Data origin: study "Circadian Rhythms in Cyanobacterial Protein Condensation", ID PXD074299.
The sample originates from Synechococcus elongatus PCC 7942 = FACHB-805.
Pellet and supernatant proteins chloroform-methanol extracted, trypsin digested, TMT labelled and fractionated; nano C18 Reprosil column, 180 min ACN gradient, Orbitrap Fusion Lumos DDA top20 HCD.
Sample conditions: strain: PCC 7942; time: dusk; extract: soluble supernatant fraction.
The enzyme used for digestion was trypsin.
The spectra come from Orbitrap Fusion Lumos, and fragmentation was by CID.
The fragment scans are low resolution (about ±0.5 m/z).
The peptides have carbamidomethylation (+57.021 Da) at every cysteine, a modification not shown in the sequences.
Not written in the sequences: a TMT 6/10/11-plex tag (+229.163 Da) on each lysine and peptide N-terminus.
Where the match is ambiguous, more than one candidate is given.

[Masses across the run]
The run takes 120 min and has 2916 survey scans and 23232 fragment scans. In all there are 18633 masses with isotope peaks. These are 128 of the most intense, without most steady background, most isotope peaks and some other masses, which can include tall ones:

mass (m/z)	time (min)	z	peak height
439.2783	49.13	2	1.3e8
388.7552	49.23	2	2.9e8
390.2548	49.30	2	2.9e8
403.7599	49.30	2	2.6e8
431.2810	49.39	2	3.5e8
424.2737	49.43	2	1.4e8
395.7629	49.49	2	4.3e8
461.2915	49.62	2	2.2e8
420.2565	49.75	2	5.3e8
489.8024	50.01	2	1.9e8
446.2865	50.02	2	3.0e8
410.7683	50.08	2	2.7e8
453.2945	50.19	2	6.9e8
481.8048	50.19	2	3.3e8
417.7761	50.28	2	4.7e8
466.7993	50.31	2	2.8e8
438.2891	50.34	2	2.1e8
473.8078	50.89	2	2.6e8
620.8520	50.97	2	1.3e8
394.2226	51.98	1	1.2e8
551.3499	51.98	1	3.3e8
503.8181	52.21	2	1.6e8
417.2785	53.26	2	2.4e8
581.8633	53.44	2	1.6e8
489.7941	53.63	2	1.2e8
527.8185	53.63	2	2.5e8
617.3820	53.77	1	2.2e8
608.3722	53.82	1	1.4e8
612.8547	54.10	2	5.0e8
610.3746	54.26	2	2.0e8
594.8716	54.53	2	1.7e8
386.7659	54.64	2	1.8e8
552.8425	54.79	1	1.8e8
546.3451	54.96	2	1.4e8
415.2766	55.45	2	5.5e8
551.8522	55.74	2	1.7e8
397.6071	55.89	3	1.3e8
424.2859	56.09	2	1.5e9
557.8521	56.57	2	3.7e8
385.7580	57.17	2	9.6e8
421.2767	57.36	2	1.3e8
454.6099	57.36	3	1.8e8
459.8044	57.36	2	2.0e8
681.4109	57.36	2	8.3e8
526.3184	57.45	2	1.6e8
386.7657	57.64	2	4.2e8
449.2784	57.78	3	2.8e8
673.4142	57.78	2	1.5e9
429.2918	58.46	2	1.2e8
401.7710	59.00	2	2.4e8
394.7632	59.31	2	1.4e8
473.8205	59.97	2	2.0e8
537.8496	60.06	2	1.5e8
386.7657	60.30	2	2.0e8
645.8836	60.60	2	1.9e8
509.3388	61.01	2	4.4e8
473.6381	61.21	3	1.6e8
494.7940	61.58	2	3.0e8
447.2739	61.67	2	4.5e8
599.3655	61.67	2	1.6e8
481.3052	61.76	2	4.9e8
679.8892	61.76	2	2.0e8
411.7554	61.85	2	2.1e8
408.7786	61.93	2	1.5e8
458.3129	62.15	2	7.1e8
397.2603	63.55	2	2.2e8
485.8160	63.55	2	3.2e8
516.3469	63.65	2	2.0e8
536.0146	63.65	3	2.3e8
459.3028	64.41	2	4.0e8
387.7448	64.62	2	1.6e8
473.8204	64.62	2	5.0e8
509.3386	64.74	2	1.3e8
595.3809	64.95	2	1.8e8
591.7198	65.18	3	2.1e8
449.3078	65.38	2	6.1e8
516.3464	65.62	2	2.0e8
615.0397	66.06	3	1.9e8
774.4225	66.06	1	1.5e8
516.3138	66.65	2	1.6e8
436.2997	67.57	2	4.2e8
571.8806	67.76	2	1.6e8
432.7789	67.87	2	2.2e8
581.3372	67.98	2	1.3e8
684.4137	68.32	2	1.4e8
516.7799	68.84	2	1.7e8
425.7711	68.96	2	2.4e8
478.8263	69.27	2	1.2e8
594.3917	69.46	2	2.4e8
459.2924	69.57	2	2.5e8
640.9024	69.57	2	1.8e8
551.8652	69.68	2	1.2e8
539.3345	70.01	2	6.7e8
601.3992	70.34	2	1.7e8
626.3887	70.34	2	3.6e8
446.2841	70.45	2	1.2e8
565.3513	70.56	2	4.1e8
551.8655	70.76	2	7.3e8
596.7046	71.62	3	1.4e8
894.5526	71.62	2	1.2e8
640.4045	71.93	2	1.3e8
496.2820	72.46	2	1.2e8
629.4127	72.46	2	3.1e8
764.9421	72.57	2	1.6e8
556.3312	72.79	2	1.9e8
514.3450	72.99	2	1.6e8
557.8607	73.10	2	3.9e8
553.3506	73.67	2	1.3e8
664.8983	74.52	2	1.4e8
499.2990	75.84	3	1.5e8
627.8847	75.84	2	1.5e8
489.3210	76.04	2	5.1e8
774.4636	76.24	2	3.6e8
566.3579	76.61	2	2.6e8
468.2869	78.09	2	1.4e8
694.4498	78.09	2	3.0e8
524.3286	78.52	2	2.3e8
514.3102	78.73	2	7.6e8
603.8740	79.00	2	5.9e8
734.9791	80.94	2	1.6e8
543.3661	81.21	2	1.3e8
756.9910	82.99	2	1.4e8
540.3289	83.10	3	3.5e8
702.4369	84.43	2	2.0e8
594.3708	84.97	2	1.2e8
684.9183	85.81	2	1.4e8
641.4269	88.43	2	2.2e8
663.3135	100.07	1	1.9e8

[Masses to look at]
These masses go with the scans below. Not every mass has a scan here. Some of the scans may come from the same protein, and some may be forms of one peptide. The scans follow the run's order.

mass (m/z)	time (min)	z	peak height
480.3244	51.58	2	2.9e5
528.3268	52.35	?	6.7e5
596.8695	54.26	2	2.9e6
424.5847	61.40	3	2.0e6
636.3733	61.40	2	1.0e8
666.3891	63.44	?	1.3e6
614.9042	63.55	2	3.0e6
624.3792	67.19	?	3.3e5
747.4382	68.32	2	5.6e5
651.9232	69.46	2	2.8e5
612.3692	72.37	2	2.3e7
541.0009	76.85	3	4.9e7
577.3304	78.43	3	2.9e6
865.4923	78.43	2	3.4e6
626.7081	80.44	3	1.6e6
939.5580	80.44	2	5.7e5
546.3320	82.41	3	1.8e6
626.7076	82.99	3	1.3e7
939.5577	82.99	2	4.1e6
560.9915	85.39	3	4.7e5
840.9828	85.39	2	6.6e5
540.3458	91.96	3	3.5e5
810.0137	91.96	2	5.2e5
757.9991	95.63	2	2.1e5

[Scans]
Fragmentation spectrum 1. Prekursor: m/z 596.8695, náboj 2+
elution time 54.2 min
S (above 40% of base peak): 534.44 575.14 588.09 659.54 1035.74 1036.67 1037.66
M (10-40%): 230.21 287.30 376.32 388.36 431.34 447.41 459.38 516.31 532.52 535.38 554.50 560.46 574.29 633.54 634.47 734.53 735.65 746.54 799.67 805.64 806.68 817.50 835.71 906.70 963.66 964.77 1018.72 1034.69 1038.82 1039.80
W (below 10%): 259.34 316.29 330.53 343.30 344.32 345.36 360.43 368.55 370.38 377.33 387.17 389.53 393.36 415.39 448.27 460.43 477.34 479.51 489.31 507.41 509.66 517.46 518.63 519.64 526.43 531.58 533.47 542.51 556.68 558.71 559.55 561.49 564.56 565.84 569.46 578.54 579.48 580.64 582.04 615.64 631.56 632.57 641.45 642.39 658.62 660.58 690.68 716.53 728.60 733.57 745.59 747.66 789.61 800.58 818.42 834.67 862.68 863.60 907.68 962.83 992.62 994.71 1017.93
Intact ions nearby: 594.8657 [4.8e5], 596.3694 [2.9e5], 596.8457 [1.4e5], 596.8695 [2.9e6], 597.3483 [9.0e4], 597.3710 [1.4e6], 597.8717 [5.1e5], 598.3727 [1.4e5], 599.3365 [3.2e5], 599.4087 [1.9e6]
Explained peaks: 376.32 (y1 +K) | 447.41 (y2 +A) | 534.44 (y3 +S) | 633.54 (y4 +V) | 734.53 (y5 +T) | 805.64 (y6 +A) | 906.70 (y7 +T) | 287.30 (b1 +G) | 388.36 (b2 +T) | 459.38 (b3 +A) | 560.46 (b4 +T) | 659.54 (b5 +V) | 746.54 (b6 +S) | 817.50 (b7 +A) | 716.53 (y5-H2O) | 370.38 (b2-H2O) | 542.51 (b4-H2O) | 641.45 (b5-H2O) | 728.60 (b6-H2O) | 259.34 (a1) | 360.43 (a2) | 431.34 (a3) | 789.61 (a7) | 588.09 (precursor-H2O++) | 377.33 (y1 iso1) | 389.53 (b2 iso1) | 448.27 (y2 iso1) | 460.43 (b3 iso1) | 535.38 (y3 iso1) | 561.49 (b4 iso1) | 634.47 (y4 iso1) | 642.39 (b5-H2O iso1) | 660.58 (b5 iso1) | 735.65 (y5 iso1) | 747.66 (b6 iso1) | 806.68 (y6 iso1) | 818.42 (b7 iso1) | 907.68 (y7 iso1)
Candidate peptides: {"GTATVSAK": "99%"}
From: Elongation factor G (fusA, Q31PV4)

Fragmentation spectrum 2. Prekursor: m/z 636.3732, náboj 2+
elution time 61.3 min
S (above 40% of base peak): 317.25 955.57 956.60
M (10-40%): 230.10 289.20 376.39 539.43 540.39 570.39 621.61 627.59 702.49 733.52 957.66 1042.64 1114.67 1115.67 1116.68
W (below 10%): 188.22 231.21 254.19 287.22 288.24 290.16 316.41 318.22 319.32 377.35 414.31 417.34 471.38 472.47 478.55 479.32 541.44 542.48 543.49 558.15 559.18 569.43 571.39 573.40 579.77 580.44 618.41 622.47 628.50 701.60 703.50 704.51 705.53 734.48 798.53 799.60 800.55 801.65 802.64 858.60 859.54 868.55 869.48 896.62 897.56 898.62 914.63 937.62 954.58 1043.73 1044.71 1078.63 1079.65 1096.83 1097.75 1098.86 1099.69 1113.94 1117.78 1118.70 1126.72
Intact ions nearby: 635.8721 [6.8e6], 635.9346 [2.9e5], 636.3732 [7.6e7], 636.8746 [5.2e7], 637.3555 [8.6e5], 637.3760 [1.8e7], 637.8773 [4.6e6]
Explained peaks: 376.39 (y1 +K) | 539.43 (y2 +Y) | 702.49 (y3 +Y) | 801.65 (y4 +V) | 858.60 (y5 +G) | 955.57 (y6 +P) | 478.55 (y6++) | 317.25 (b1 +S) | 471.38 (b3 +PG) | 570.39 (b4 +V) | 733.52 (b5 +Y) | 896.62 (b6 +Y) | 289.20 (a1) | 627.59 (precursor-H2O++) | 377.35 (y1 iso1) | 472.47 (b3 iso1) | 540.39 (y2 iso1) | 571.39 (b4 iso1) | 703.50 (y3 iso1) | 734.48 (b5 iso1) | 859.54 (y5 iso1) | 897.56 (b6 iso1) | 956.60 (y6 iso1)
Candidate peptides: {"SPGVYYK": "99%"}
From: DNA-directed RNA polymerase subunit beta (rpoB, Q31N17)

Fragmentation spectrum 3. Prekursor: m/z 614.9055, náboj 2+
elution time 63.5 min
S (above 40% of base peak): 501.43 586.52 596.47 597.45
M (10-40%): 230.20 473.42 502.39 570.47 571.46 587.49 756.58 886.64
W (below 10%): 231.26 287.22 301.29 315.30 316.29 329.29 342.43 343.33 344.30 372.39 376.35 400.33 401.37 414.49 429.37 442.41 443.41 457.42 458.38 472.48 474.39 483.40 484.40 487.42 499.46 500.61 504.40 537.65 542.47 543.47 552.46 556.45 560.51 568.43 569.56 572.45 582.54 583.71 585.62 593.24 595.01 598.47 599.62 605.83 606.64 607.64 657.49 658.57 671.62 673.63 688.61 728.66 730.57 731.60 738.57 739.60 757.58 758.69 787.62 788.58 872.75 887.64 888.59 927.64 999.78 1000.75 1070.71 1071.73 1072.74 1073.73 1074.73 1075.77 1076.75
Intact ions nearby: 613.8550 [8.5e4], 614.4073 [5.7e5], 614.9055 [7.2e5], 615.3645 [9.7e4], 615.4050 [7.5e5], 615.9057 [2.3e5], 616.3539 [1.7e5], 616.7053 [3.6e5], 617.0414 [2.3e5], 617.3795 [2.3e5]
Explained peaks: 376.35 (y1 +K) | 473.42 (y2 +P) | 572.45 (y3 +V) | 730.57 (y5 +GT) | 787.62 (y6 +G) | 886.64 (y7 +V) | 343.33 (b1 +I) | 442.41 (b2 +V) | 499.46 (b3 +G) | 556.45 (b4 +G) | 657.49 (b5 +T) | 756.58 (b6 +V) | 738.57 (b6-H2O) | 315.30 (a1) | 443.41 (b2 iso1) | 474.39 (y2 iso1) | 658.57 (b5 iso1) | 731.60 (y5 iso1) | 739.60 (b6-H2O iso1) | 757.58 (b6 iso1) | 788.58 (y6 iso1) | 887.64 (y7 iso1)
Candidate peptides: {"IVGGTVPK": "90%"}
From: Elongation factor G (fusA, Q31PV4)

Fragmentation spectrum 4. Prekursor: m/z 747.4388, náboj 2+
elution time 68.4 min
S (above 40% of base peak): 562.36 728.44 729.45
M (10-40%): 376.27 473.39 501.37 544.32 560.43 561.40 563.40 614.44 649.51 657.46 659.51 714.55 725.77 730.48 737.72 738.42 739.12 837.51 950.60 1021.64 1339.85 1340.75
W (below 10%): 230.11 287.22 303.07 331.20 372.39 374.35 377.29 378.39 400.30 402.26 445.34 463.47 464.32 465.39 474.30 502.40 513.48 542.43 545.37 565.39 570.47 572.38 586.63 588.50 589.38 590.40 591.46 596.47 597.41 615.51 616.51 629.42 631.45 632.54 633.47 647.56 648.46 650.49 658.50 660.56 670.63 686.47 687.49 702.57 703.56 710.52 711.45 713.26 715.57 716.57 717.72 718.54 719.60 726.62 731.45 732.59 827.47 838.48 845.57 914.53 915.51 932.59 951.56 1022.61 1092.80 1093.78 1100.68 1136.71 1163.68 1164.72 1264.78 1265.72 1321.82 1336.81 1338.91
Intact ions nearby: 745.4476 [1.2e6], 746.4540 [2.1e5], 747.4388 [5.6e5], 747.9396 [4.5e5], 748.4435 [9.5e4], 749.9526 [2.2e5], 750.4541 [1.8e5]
Explained peaks: 376.27 (y1 +K) | 562.36 (y2 +W) | 649.51 (y3 +S) | 837.51 (y5 +ST) | 950.60 (y6 +I) | 1021.64 (y7 +A) | 1163.68 (y9 +AA) | 331.20 (b1 +T) | 402.26 (b2 +A) | 473.39 (b3 +A) | 544.32 (b4 +A) | 657.46 (b5 +I) | 845.57 (b7 +ST) | 631.45 (y3-H2O) | 827.47 (b7-H2O) | 914.53 (b8-H2O) | 1100.68 (b9-H2O) | 374.35 (a2) | 445.34 (a3) | 629.42 (a5) | 738.42 (precursor-H2O++) | 474.30 (b3 iso1) | 563.40 (y2 iso1) | 650.49 (y3 iso1) | 658.50 (b5 iso1) | 838.48 (y5 iso1) | 915.51 (b8-H2O iso1) | 951.56 (y6 iso1) | 1022.61 (y7 iso1) | 1164.72 (y9 iso1)
Candidate peptides: {"TAAAISTSWK": "99%"}
From: Elongation factor G (fusA, Q31PV4)

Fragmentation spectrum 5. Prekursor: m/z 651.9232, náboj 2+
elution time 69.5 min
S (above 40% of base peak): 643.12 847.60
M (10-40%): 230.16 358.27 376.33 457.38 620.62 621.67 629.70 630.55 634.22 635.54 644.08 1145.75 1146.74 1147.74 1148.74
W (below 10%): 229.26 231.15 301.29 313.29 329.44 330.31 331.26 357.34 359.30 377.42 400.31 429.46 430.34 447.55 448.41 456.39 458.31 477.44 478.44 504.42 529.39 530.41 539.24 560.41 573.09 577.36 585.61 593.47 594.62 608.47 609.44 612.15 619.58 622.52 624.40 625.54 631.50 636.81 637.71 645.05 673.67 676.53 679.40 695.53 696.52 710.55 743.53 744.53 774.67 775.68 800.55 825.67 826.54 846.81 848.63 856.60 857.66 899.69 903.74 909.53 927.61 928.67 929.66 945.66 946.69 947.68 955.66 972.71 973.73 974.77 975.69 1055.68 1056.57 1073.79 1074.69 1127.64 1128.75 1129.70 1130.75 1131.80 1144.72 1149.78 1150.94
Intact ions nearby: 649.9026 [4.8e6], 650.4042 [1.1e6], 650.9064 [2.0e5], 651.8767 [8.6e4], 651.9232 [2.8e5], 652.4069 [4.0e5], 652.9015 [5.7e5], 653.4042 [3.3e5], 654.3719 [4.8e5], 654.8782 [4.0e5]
Explained peaks: 376.33 (y1 +K) | 447.55 (y2 +A) | 560.41 (y3 +I) | 673.67 (y4 +I) | 774.67 (y5 +T) | 903.74 (y6 +E) | 974.77 (y7 +A) | 329.44 (b1 +V) | 400.31 (b2 +A) | 529.39 (b3 +E) | 630.55 (b4 +T) | 743.53 (b5 +I) | 856.60 (b6 +I) | 927.61 (b7 +A) | 358.27 (y1-H2O) | 301.29 (a1) | 643.12 (precursor-H2O++) | 377.42 (y1 iso1) | 448.41 (y2 iso1) | 530.41 (b3 iso1) | 631.50 (b4 iso1) | 744.53 (b5 iso1) | 775.68 (y5 iso1) | 857.66 (b6 iso1) | 975.69 (y7 iso1)
Candidate peptides: {"VAETIIAK": "99%"}
From: Elongation factor G (fusA, Q31PV4)

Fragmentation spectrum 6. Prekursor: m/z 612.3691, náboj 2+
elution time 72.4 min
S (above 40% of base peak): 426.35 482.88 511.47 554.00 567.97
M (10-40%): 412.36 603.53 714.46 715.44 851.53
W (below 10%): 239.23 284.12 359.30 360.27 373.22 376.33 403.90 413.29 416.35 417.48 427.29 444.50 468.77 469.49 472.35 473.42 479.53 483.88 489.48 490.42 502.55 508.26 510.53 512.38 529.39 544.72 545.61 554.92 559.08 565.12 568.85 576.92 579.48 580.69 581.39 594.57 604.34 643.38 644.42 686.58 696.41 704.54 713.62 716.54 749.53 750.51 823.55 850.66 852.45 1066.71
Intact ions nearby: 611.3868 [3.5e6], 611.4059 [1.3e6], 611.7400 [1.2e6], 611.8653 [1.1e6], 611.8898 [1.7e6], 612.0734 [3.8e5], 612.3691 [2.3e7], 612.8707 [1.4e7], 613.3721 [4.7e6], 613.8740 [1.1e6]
Explained peaks: 373.22 (y4) | 529.39 (b3 +SVL) | 643.38 (b4 +N) | 714.46 (b5 +A) | 851.53 (b6 +H) | 426.35 (b6++) | 482.88 (b7++ +L) | 567.97 (b9++ +GL) | 511.47 (b8++ or b3-H2O) | 603.53 (precursor-H2O++) | 644.42 (b4 iso1) | 715.44 (b5 iso1) | 852.45 (b6 iso1)
Candidate peptides: {"SVLNAHLGLA": "99%"}
From: Shikimate dehydrogenase (NADP(+)) (aroE, Q31KC2)

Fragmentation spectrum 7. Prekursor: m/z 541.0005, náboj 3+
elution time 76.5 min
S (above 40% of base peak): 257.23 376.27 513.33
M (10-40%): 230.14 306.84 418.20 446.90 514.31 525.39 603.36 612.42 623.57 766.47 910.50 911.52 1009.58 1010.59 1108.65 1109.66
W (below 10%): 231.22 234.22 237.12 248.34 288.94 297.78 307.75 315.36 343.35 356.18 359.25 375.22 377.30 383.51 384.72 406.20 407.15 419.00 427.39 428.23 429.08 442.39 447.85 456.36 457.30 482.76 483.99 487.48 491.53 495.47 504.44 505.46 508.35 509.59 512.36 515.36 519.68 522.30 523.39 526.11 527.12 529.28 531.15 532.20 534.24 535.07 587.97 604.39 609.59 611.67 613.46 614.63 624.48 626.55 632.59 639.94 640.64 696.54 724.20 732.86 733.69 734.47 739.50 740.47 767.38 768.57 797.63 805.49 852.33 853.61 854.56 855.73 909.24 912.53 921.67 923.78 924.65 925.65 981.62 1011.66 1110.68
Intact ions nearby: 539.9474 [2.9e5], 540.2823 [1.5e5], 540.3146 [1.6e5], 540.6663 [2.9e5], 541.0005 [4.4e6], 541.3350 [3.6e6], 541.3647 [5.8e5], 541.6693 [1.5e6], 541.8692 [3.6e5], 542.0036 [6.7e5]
Explained peaks: 376.27 (y1 +K) | 513.33 (y2 +H) | 612.42 (y3 +V) | 306.84 (y3++) | 384.72 (y5++ +GV) | 639.94 (y9++) | 343.35 (b1 +I) | 456.36 (b2 +L) | 603.36 (b3 +F) | 766.47 (b4 +Y) | 910.50 (b6 +SG) | 1009.58 (b7 +V) | 505.46 (b7++) | 1108.65 (b8 +V) | 623.57 (b9++ +H) | 359.25 (y1-NH3) | 418.20 (b5-H2O++) | 446.90 (b6-H2O++) | 257.23 (y2++ or y5+++) | 377.30 (y1 iso1) | 457.30 (b2 iso1) | 514.31 (y2 iso1) | 613.46 (y3 iso1) | 767.38 (b4 iso1) | 911.52 (b6 iso1) | 1010.59 (b7 iso1) | 1109.66 (b8 iso1)
Candidate peptides: {"ILFYSGVVHK": "99%"}
From: Elongation factor G (fusA, Q31PV4)

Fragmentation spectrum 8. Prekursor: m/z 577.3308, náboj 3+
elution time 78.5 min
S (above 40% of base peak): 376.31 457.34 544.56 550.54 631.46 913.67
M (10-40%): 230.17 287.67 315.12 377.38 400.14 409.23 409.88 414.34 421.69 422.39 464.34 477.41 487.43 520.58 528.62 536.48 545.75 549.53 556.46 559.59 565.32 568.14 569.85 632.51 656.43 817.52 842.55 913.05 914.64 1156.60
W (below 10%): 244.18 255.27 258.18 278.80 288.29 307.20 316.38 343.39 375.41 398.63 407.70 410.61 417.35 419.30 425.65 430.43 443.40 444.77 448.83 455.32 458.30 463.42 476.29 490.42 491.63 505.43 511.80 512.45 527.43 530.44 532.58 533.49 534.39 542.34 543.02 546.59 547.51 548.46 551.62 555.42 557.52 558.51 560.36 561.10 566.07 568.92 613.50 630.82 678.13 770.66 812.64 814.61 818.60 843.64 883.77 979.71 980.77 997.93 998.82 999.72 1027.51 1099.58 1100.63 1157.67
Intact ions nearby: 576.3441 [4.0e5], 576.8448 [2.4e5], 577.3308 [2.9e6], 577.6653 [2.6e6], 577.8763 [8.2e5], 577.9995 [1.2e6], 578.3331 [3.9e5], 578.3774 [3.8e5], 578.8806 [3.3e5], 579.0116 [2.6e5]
Explained peaks: 376.31 (y1 +K) | 477.41 (y2 +T) | 631.46 (y4 +GP) | 817.52 (y5 +W) | 409.23 (y5++) | 444.77 (y6++ +A) | 343.39 (b1 +I) | 414.34 (b2 +A) | 656.43 (b5 +NAG) | 842.55 (b6 +W) | 421.69 (b6++) | 913.67 (b7 +A) | 457.34 (b7++) | 1099.58 (b8 +W) | 550.54 (b8++) | 1156.60 (b9 +G) | 556.46 (y3-H2O) | 613.50 (y4-H2O) | 569.85 (b9-H2O++) | 377.38 (y1 iso1) | 557.52 (y3-H2O iso1) | 632.51 (y4 iso1) | 818.60 (y5 iso1) | 843.64 (b6 iso1) | 914.64 (b7 iso1) | 1100.63 (b8 iso1) | 1157.67 (b9 iso1)
Candidate peptides: {"IANAGWAWGPTK": "99%"}
From: Uncharacterized protein SEN0022 (SEN0022, Q8GJL8)

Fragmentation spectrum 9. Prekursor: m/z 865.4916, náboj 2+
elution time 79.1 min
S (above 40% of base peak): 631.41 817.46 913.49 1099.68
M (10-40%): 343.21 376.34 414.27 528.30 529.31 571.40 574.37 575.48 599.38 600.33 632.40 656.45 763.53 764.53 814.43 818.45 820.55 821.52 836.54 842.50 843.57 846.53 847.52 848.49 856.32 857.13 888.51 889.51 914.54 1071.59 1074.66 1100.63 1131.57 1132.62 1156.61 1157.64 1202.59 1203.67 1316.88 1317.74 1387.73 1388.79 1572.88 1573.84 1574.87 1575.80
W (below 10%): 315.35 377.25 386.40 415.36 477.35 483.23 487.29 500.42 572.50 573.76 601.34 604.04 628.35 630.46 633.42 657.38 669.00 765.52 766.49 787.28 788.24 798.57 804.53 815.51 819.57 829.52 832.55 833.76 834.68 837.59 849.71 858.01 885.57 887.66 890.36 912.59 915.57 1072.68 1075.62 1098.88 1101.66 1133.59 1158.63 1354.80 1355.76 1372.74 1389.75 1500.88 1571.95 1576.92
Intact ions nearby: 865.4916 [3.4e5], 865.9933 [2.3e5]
The same neutral mass as scan 8, in a different charge state. Shared peaks include that scan's b6, b7, b8, b9, y1, y2, y4 and y5.
Explained peaks: 376.34 (y1 +K) | 477.35 (y2 +T) | 574.37 (y3 +P) | 631.41 (y4 +G) | 817.46 (y5 +W) | 888.51 (y6 +A) | 1074.66 (y7 +W) | 1131.57 (y8 +G) | 1202.59 (y9 +A) | 1387.73 (y11 +AN) | 343.21 (b1 +I) | 414.27 (b2 +A) | 528.30 (b3 +N) | 599.38 (b4 +A) | 656.45 (b5 +G) | 842.50 (b6 +W) | 913.49 (b7 +A) | 1099.68 (b8 +W) | 1156.61 (b9 +G) | 1354.80 (b11 +PT) | 315.35 (a1) | 386.40 (a2) | 500.42 (a3) | 571.40 (a4) | 628.35 (a5) | 814.43 (a6) | 885.57 (a7) | 1071.59 (a8) | 856.32 (precursor-H2O++) | 377.25 (y1 iso1) | 415.36 (b2 iso1) | 529.31 (b3 iso1) | 575.48 (y3 iso1) | 600.33 (b4 iso1) | 632.40 (y4 iso1) | 657.38 (b5 iso1) | 818.45 (y5 iso1) | 843.57 (b6 iso1) | 889.51 (y6 iso1) | 914.54 (b7 iso1) | 1075.62 (y7 iso1) | 1100.63 (b8 iso1) | 1132.62 (y8 iso1) | 1157.64 (b9 iso1) | 1203.67 (y9 iso1) | 1355.76 (b11 iso1) | 1388.79 (y11 iso1)
Candidate peptides: {"IANAGWAWGPTK": "99%"}
From: Uncharacterized protein SEN0022 (SEN0022, Q8GJL8)

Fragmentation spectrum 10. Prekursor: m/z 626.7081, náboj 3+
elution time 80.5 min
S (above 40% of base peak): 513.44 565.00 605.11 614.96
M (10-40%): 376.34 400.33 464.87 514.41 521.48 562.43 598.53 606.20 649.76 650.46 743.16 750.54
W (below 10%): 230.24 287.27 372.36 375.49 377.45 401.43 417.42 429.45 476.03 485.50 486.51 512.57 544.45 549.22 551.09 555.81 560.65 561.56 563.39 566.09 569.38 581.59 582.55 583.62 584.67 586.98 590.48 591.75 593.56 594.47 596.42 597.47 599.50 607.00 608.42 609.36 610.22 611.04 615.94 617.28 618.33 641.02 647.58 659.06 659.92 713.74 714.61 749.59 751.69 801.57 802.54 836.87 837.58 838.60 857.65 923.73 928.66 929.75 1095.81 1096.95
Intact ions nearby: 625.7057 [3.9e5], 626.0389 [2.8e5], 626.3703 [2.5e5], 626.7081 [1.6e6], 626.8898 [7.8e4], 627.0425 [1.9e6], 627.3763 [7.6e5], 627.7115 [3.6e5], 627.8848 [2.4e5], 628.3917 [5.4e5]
Relative to scan 4, the neutral mass is about 384.24 Da heavier. Shared peaks include that scan's y1, y2 and y5. Shifted by that mass: that scan's b4 to 928.66 (b8 here).
Explained peaks: 376.34 (y1 +K) | 562.43 (y2 +W) | 750.54 (y4 +TS) | 837.58 (y5 +S) | 582.55 (y9++) | 400.33 (b2 +GI) | 429.45 (b7++) | 928.66 (b8 +A) | 464.87 (b8++) | 521.48 (b9++ +I) | 565.00 (b10++ +S) | 614.96 (b11++ +T) | 659.06 (b12++ +S) | 512.57 (b9-H2O++) | 743.16 (b13-H2O++) | 372.36 (a2) | 377.45 (y1 iso1) | 401.43 (b2 iso1) | 563.39 (y2 iso1) | 751.69 (y4 iso1) | 838.60 (y5 iso1) | 929.75 (b8 iso1)
Candidate peptides: {"GITITAAAISTSWK": "90%"}
From: Elongation factor G (fusA, Q31PV4)

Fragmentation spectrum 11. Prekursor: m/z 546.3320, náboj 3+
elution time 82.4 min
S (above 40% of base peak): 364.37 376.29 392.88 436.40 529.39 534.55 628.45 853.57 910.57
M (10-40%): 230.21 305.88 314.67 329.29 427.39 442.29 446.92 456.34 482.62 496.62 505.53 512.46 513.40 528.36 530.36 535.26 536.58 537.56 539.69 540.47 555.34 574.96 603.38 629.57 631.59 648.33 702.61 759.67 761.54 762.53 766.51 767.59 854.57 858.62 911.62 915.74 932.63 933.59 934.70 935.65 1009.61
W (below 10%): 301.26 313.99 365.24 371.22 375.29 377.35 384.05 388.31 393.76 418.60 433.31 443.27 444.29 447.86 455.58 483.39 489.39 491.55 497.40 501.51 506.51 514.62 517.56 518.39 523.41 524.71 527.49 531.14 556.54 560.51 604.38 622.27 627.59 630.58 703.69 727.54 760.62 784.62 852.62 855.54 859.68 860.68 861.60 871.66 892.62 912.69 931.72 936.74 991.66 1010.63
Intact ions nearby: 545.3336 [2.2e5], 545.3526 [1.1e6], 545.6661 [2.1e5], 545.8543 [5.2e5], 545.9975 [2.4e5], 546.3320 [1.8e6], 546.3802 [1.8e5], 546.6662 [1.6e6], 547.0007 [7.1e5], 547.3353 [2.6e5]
Against scan 7, the neutral mass is about 15.99 Da heavier. Recurring here: scan 7's b2, b3, b4, b6, b7, b7++ and y1. Moved by the same mass, divided by the ion's charge: scan 7's b9++ to 631.59, y2 to 529.39, y3 to 628.45, y5++ to 392.88.
Explained peaks: 376.29 (y1 +K) | 529.39 (y2 +H[Oxidation]) | 628.45 (y3 +V) | 727.54 (y4 +V) | 364.37 (y4++) | 784.62 (y5 +G) | 392.88 (y5++) | 871.66 (y6 +S) | 436.40 (y6++) | 456.34 (b2 +IL) | 603.38 (b3 +F) | 766.51 (b4 +Y) | 853.57 (b5 +S) | 910.57 (b6 +G) | 1009.61 (b7 +V) | 505.53 (b7++) | 631.59 (b9++ +VH[Oxidation]) | 446.92 (b6-H2O++) | 991.66 (b7-H2O) | 427.39 (b5++ or y6-H2O++) | 377.35 (y1 iso1) | 530.36 (y2 iso1) | 604.38 (b3 iso1) | 629.57 (y3 iso1) | 767.59 (b4 iso1) | 854.57 (b5 iso1) | 911.62 (b6 iso1) | 1010.63 (b7 iso1)
Candidate peptides: {"ILFYSGVVH[Oxidation]K": "75%", "something else": "25%"}
From: Elongation factor G (fusA, Q31PV4), if the peptide is right

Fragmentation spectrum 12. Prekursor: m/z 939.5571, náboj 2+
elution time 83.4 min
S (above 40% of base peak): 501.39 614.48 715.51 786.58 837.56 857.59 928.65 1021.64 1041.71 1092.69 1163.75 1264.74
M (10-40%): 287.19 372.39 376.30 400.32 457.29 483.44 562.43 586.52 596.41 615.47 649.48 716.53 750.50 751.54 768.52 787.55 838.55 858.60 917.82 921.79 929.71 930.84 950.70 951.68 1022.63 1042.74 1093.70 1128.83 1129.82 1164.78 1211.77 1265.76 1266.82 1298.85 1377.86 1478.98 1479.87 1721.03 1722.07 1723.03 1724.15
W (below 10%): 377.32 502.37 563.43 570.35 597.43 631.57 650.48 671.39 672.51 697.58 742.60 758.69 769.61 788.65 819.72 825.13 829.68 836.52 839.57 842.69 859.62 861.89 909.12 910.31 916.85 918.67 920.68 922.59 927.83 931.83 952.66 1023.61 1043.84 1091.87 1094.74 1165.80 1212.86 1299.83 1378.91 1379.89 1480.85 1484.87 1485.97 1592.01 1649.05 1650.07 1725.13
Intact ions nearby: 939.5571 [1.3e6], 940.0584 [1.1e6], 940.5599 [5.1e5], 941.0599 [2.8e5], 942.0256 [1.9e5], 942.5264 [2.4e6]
The same neutral mass as scan 10, at another charge, but 3 min later. Recurring here: that scan's b2, b8, y1, y2, y4 and y5.
Explained peaks: 376.30 (y1 +K) | 562.43 (y2 +W) | 649.48 (y3 +S) | 750.50 (y4 +T) | 837.56 (y5 +S) | 950.70 (y6 +I) | 1021.64 (y7 +A) | 1092.69 (y8 +A) | 1163.75 (y9 +A) | 1264.74 (y10 +T) | 1377.86 (y11 +I) | 1478.98 (y12 +T) | 1592.01 (y13 +I) | 287.19 (b1 +G) | 400.32 (b2 +I) | 501.39 (b3 +T) | 614.48 (b4 +I) | 715.51 (b5 +T) | 786.58 (b6 +A) | 857.59 (b7 +A) | 928.65 (b8 +A) | 1041.71 (b9 +I) | 1128.83 (b10 +S) | 631.57 (y3-H2O) | 483.44 (b3-H2O) | 596.41 (b4-H2O) | 697.58 (b5-H2O) | 768.52 (b6-H2O) | 1211.77 (b11-H2O) | 1298.85 (b12-H2O) | 1484.87 (b13-H2O) | 372.39 (a2) | 586.52 (a4) | 758.69 (a6) | 829.68 (a7) | 377.32 (y1 iso1) | 502.37 (b3 iso1) | 563.43 (y2 iso1) | 615.47 (b4 iso1) | 650.48 (y3 iso1) | 716.53 (b5 iso1) | 751.54 (y4 iso1) | 769.61 (b6-H2O iso1) | 787.55 (b6 iso1) | 838.55 (y5 iso1) | 858.60 (b7 iso1) | 929.71 (b8 iso1) | 951.68 (y6 iso1) | 1022.63 (y7 iso1) | 1042.74 (b9 iso1) | 1093.70 (y8 iso1) | 1129.82 (b10 iso1) | 1164.78 (y9 iso1) | 1212.86 (b11-H2O iso1) | 1265.76 (y10 iso1) | 1299.83 (b12-H2O iso1) | 1378.91 (y11 iso1) | 1479.87 (y12 iso1)
Candidate peptides: {"GITITAAAISTSWK": "99%"}
From: Elongation factor G (fusA, Q31PV4)

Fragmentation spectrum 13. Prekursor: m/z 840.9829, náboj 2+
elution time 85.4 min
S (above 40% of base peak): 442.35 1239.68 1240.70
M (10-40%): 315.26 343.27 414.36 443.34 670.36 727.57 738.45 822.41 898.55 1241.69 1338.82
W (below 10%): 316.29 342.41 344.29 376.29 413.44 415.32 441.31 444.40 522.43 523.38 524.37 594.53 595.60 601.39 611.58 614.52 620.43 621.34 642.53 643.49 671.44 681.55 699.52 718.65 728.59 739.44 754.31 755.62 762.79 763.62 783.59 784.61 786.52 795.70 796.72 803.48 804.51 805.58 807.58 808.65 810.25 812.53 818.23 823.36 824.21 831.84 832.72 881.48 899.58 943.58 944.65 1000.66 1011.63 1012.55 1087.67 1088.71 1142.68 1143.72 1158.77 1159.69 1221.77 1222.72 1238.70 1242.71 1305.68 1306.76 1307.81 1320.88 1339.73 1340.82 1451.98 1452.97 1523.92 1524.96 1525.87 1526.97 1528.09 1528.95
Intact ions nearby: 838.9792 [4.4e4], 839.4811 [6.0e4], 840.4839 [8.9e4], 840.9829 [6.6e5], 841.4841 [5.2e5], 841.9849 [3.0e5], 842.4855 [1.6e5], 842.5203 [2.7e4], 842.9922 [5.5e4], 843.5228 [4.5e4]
Explained peaks: 376.29 (y1 +K) | 523.38 (y2 +F) | 594.53 (y3 +A) | 681.55 (y4 +S) | 738.45 (y5 +G) | 898.55 (y6 +C) | 1011.63 (y7 +L) | 1142.68 (y8 +M) | 1239.68 (y9 +P) | 620.43 (y9++) | 1338.82 (y10 +V) | 343.27 (b1 +L) | 442.35 (b2 +V) | 670.36 (b4 +PM) | 783.59 (b5 +L) | 943.58 (b6 +C) | 1087.67 (b8 +GS) | 1158.77 (b9 +A) | 1305.68 (b10 +F) | 1221.77 (y9-H2O) | 315.26 (a1) | 414.36 (a2) | 443.34 (b2 iso1) | 524.37 (y2 iso1) | 595.60 (y3 iso1) | 671.44 (b4 iso1) | 739.44 (y5 iso1) | 784.61 (b5 iso1) | 899.58 (y6 iso1) | 944.65 (b6 iso1) | 1012.55 (y7 iso1) | 1088.71 (b8 iso1) | 1143.72 (y8 iso1) | 1159.69 (b9 iso1) | 1240.70 (y9 iso1) | 1306.76 (b10 iso1) | 1339.73 (y10 iso1)
Candidate peptides: {"LVPMLCGSAFK": "99%"}
From: Elongation factor G (fusA, Q31PV4)

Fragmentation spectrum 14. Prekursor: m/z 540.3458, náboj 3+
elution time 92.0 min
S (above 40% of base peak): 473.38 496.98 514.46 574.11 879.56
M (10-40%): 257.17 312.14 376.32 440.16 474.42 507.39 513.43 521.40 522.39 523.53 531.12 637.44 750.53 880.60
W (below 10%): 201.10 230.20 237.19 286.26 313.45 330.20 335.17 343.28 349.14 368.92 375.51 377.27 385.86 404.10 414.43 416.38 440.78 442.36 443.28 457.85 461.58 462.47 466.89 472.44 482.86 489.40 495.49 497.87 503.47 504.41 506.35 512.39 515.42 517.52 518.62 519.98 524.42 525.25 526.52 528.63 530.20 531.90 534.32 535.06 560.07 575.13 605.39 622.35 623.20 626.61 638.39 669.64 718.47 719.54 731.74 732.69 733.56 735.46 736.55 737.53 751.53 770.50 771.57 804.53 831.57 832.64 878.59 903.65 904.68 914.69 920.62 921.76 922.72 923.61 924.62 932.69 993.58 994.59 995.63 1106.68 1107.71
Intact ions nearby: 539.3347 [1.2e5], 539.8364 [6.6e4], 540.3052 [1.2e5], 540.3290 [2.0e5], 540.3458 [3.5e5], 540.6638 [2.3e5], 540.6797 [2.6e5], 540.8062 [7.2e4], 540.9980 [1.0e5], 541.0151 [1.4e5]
Explained peaks: 376.32 (y1 +K) | 473.38 (y2 +P) | 605.39 (b3 +DIF) | 718.47 (b4 +L) | 831.57 (b5 +I) | 932.69 (b6 +T) | 466.89 (b6++) | 574.11 (b8++ +LT) | 440.16 (b2-H2O) | 514.46 (b7-H2O++) | 377.27 (y1 iso1) | 474.42 (y2 iso1) | 719.54 (b4 iso1) | 832.64 (b5 iso1)
Candidate peptides: {"DIFLITLTPK": "99%"}
From: Multisubunit sodium/proton antiporter, MrpE subunit (Synpcc7942_1472, Q31N67)

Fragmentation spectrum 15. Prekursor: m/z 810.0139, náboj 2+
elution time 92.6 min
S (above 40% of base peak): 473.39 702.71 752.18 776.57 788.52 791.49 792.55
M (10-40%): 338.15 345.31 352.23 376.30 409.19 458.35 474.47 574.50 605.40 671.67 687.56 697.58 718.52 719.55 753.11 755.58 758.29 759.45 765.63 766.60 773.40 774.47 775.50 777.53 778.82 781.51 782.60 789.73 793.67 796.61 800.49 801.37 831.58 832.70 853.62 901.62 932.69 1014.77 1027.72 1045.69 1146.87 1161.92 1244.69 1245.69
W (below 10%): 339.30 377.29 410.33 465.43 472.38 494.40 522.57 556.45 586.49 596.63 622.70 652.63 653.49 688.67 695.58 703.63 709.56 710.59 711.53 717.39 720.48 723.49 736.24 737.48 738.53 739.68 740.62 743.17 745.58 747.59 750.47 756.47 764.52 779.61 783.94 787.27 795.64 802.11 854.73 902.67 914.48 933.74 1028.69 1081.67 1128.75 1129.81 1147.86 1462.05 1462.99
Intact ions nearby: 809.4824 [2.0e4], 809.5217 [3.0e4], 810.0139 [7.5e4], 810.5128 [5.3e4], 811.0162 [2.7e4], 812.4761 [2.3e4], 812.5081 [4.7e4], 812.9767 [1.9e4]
Same neutral mass as scan 14, in a different charge state. Shared peaks include that scan's b3, b4, b5, b6, y1 and y2.
Explained peaks: 376.30 (y1 +K) | 473.39 (y2 +P) | 574.50 (y3 +T) | 687.56 (y4 +L) | 788.52 (y5 +T) | 901.62 (y6 +I) | 1014.77 (y7 +L) | 1161.92 (y8 +F) | 345.31 (b1 +D) | 458.35 (b2 +I) | 605.40 (b3 +F) | 718.52 (b4 +L) | 831.58 (b5 +I) | 932.69 (b6 +T) | 1045.69 (b7 +L) | 1146.87 (b8 +T) | 556.45 (y3-H2O) | 1027.72 (b7-H2O) | 1128.75 (b8-H2O) | 377.29 (y1 iso1) | 474.47 (y2 iso1) | 719.55 (b4 iso1) | 832.70 (b5 iso1) | 902.67 (y6 iso1) | 933.74 (b6 iso1) | 1028.69 (b7-H2O iso1) | 1147.86 (b8 iso1)
Candidate peptides: {"DIFLITLTPK": "99%"}
From: Multisubunit sodium/proton antiporter, MrpE subunit (Synpcc7942_1472, Q31N67)

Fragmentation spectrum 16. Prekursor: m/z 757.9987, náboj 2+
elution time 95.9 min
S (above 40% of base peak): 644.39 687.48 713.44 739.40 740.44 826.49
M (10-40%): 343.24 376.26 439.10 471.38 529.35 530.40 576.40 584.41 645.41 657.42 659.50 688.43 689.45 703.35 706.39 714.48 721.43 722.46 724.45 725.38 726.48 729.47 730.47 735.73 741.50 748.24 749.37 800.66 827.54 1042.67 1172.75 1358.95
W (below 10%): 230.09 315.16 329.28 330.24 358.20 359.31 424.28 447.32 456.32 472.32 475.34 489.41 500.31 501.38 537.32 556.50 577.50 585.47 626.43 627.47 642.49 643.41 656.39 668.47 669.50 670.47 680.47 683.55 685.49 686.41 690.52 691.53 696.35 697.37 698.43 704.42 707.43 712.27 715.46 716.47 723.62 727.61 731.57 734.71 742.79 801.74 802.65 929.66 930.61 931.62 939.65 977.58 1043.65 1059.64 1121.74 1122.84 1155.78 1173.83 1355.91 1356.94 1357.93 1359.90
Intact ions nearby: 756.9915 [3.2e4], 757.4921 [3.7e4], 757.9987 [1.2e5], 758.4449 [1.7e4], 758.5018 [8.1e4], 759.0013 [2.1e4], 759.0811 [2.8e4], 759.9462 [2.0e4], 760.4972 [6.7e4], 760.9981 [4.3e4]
Explained peaks: 376.26 (y1 +K) | 475.34 (y2 +V) | 576.40 (y3 +T) | 689.45 (y4 +L) | 802.65 (y5 +L) | 931.62 (y6 +E) | 1059.64 (y7 +Q) | 530.40 (y7++) | 1172.75 (y8 +L) | 343.24 (b1 +I) | 456.32 (b2 +L) | 584.41 (b3 +Q) | 713.44 (b4 +E) | 826.49 (b5 +L) | 939.65 (b6 +L) | 358.20 (y1-H2O) | 1042.67 (y7-NH3) | 1155.78 (y8-NH3) | 696.35 (b4-NH3) | 1121.74 (b8-H2O) | 315.16 (a1) | 556.50 (a3) | 685.49 (a4) | 577.50 (y3 iso1) | 690.52 (y4 iso1) | 714.48 (b4 iso1) | 827.54 (b5 iso1) | 1043.65 (y7-NH3 iso1) | 1173.83 (y8 iso1)
Candidate peptides: {"ILQELLTVK": "99%"}
From: DNA-directed RNA polymerase subunit beta (rpoB, Q31N17)

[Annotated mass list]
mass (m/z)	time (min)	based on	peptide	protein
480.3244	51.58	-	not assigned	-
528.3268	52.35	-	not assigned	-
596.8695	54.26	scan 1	GTATVSAK	fusA
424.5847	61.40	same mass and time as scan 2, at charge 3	SPGVYYK	rpoB
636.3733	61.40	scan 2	SPGVYYK	rpoB
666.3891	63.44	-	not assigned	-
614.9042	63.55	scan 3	IVGGTVPK	fusA
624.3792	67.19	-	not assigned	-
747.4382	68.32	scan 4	TAAAISTSWK	fusA
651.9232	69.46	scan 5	VAETIIAK	fusA
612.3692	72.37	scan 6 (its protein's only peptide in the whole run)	SVLNAHLGLA	aroE (rests on one peptide)
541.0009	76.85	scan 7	ILFYSGVVHK	fusA
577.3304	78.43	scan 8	IANAGWAWGPTK	Uncharacterized protein SEN0022 (Q8GJL8)
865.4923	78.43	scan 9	IANAGWAWGPTK	Uncharacterized protein SEN0022 (Q8GJL8)
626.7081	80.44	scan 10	GITITAAAISTSWK	fusA
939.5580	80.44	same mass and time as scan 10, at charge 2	GITITAAAISTSWK	fusA
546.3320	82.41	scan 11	ILFYSGVVH[Oxidation]K (uncertain)	fusA, if the peptide is right
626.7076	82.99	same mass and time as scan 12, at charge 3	GITITAAAISTSWK	fusA
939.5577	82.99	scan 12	GITITAAAISTSWK	fusA
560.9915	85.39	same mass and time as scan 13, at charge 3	LVPMLCGSAFK	fusA
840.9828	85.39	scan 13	LVPMLCGSAFK	fusA
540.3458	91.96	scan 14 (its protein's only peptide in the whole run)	DIFLITLTPK	Multisubunit sodium/proton antiporter, MrpE subunit (Q31N67) (rests on one peptide)
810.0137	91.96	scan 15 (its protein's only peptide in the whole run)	DIFLITLTPK	Multisubunit sodium/proton antiporter, MrpE subunit (Q31N67) (rests on one peptide)
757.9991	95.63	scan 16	ILQELLTVK	rpoB

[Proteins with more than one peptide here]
- Scans 1, 3, 4, 5, 7, 10, 12 and 13: 7 peptides of Elongation factor G (fusA, Q31PV4). These scans cover residues 30-39, 60-73, 256-266, 528-535, 638-645 and 682-689 of its 694 residues. Scan 11 may belong here too.
- Scans 2 and 16: 2 peptides of DNA-directed RNA polymerase subunit beta (rpoB, Q31N17). These scans cover residues 131-137 and 1003-1011 of its 1100 residues.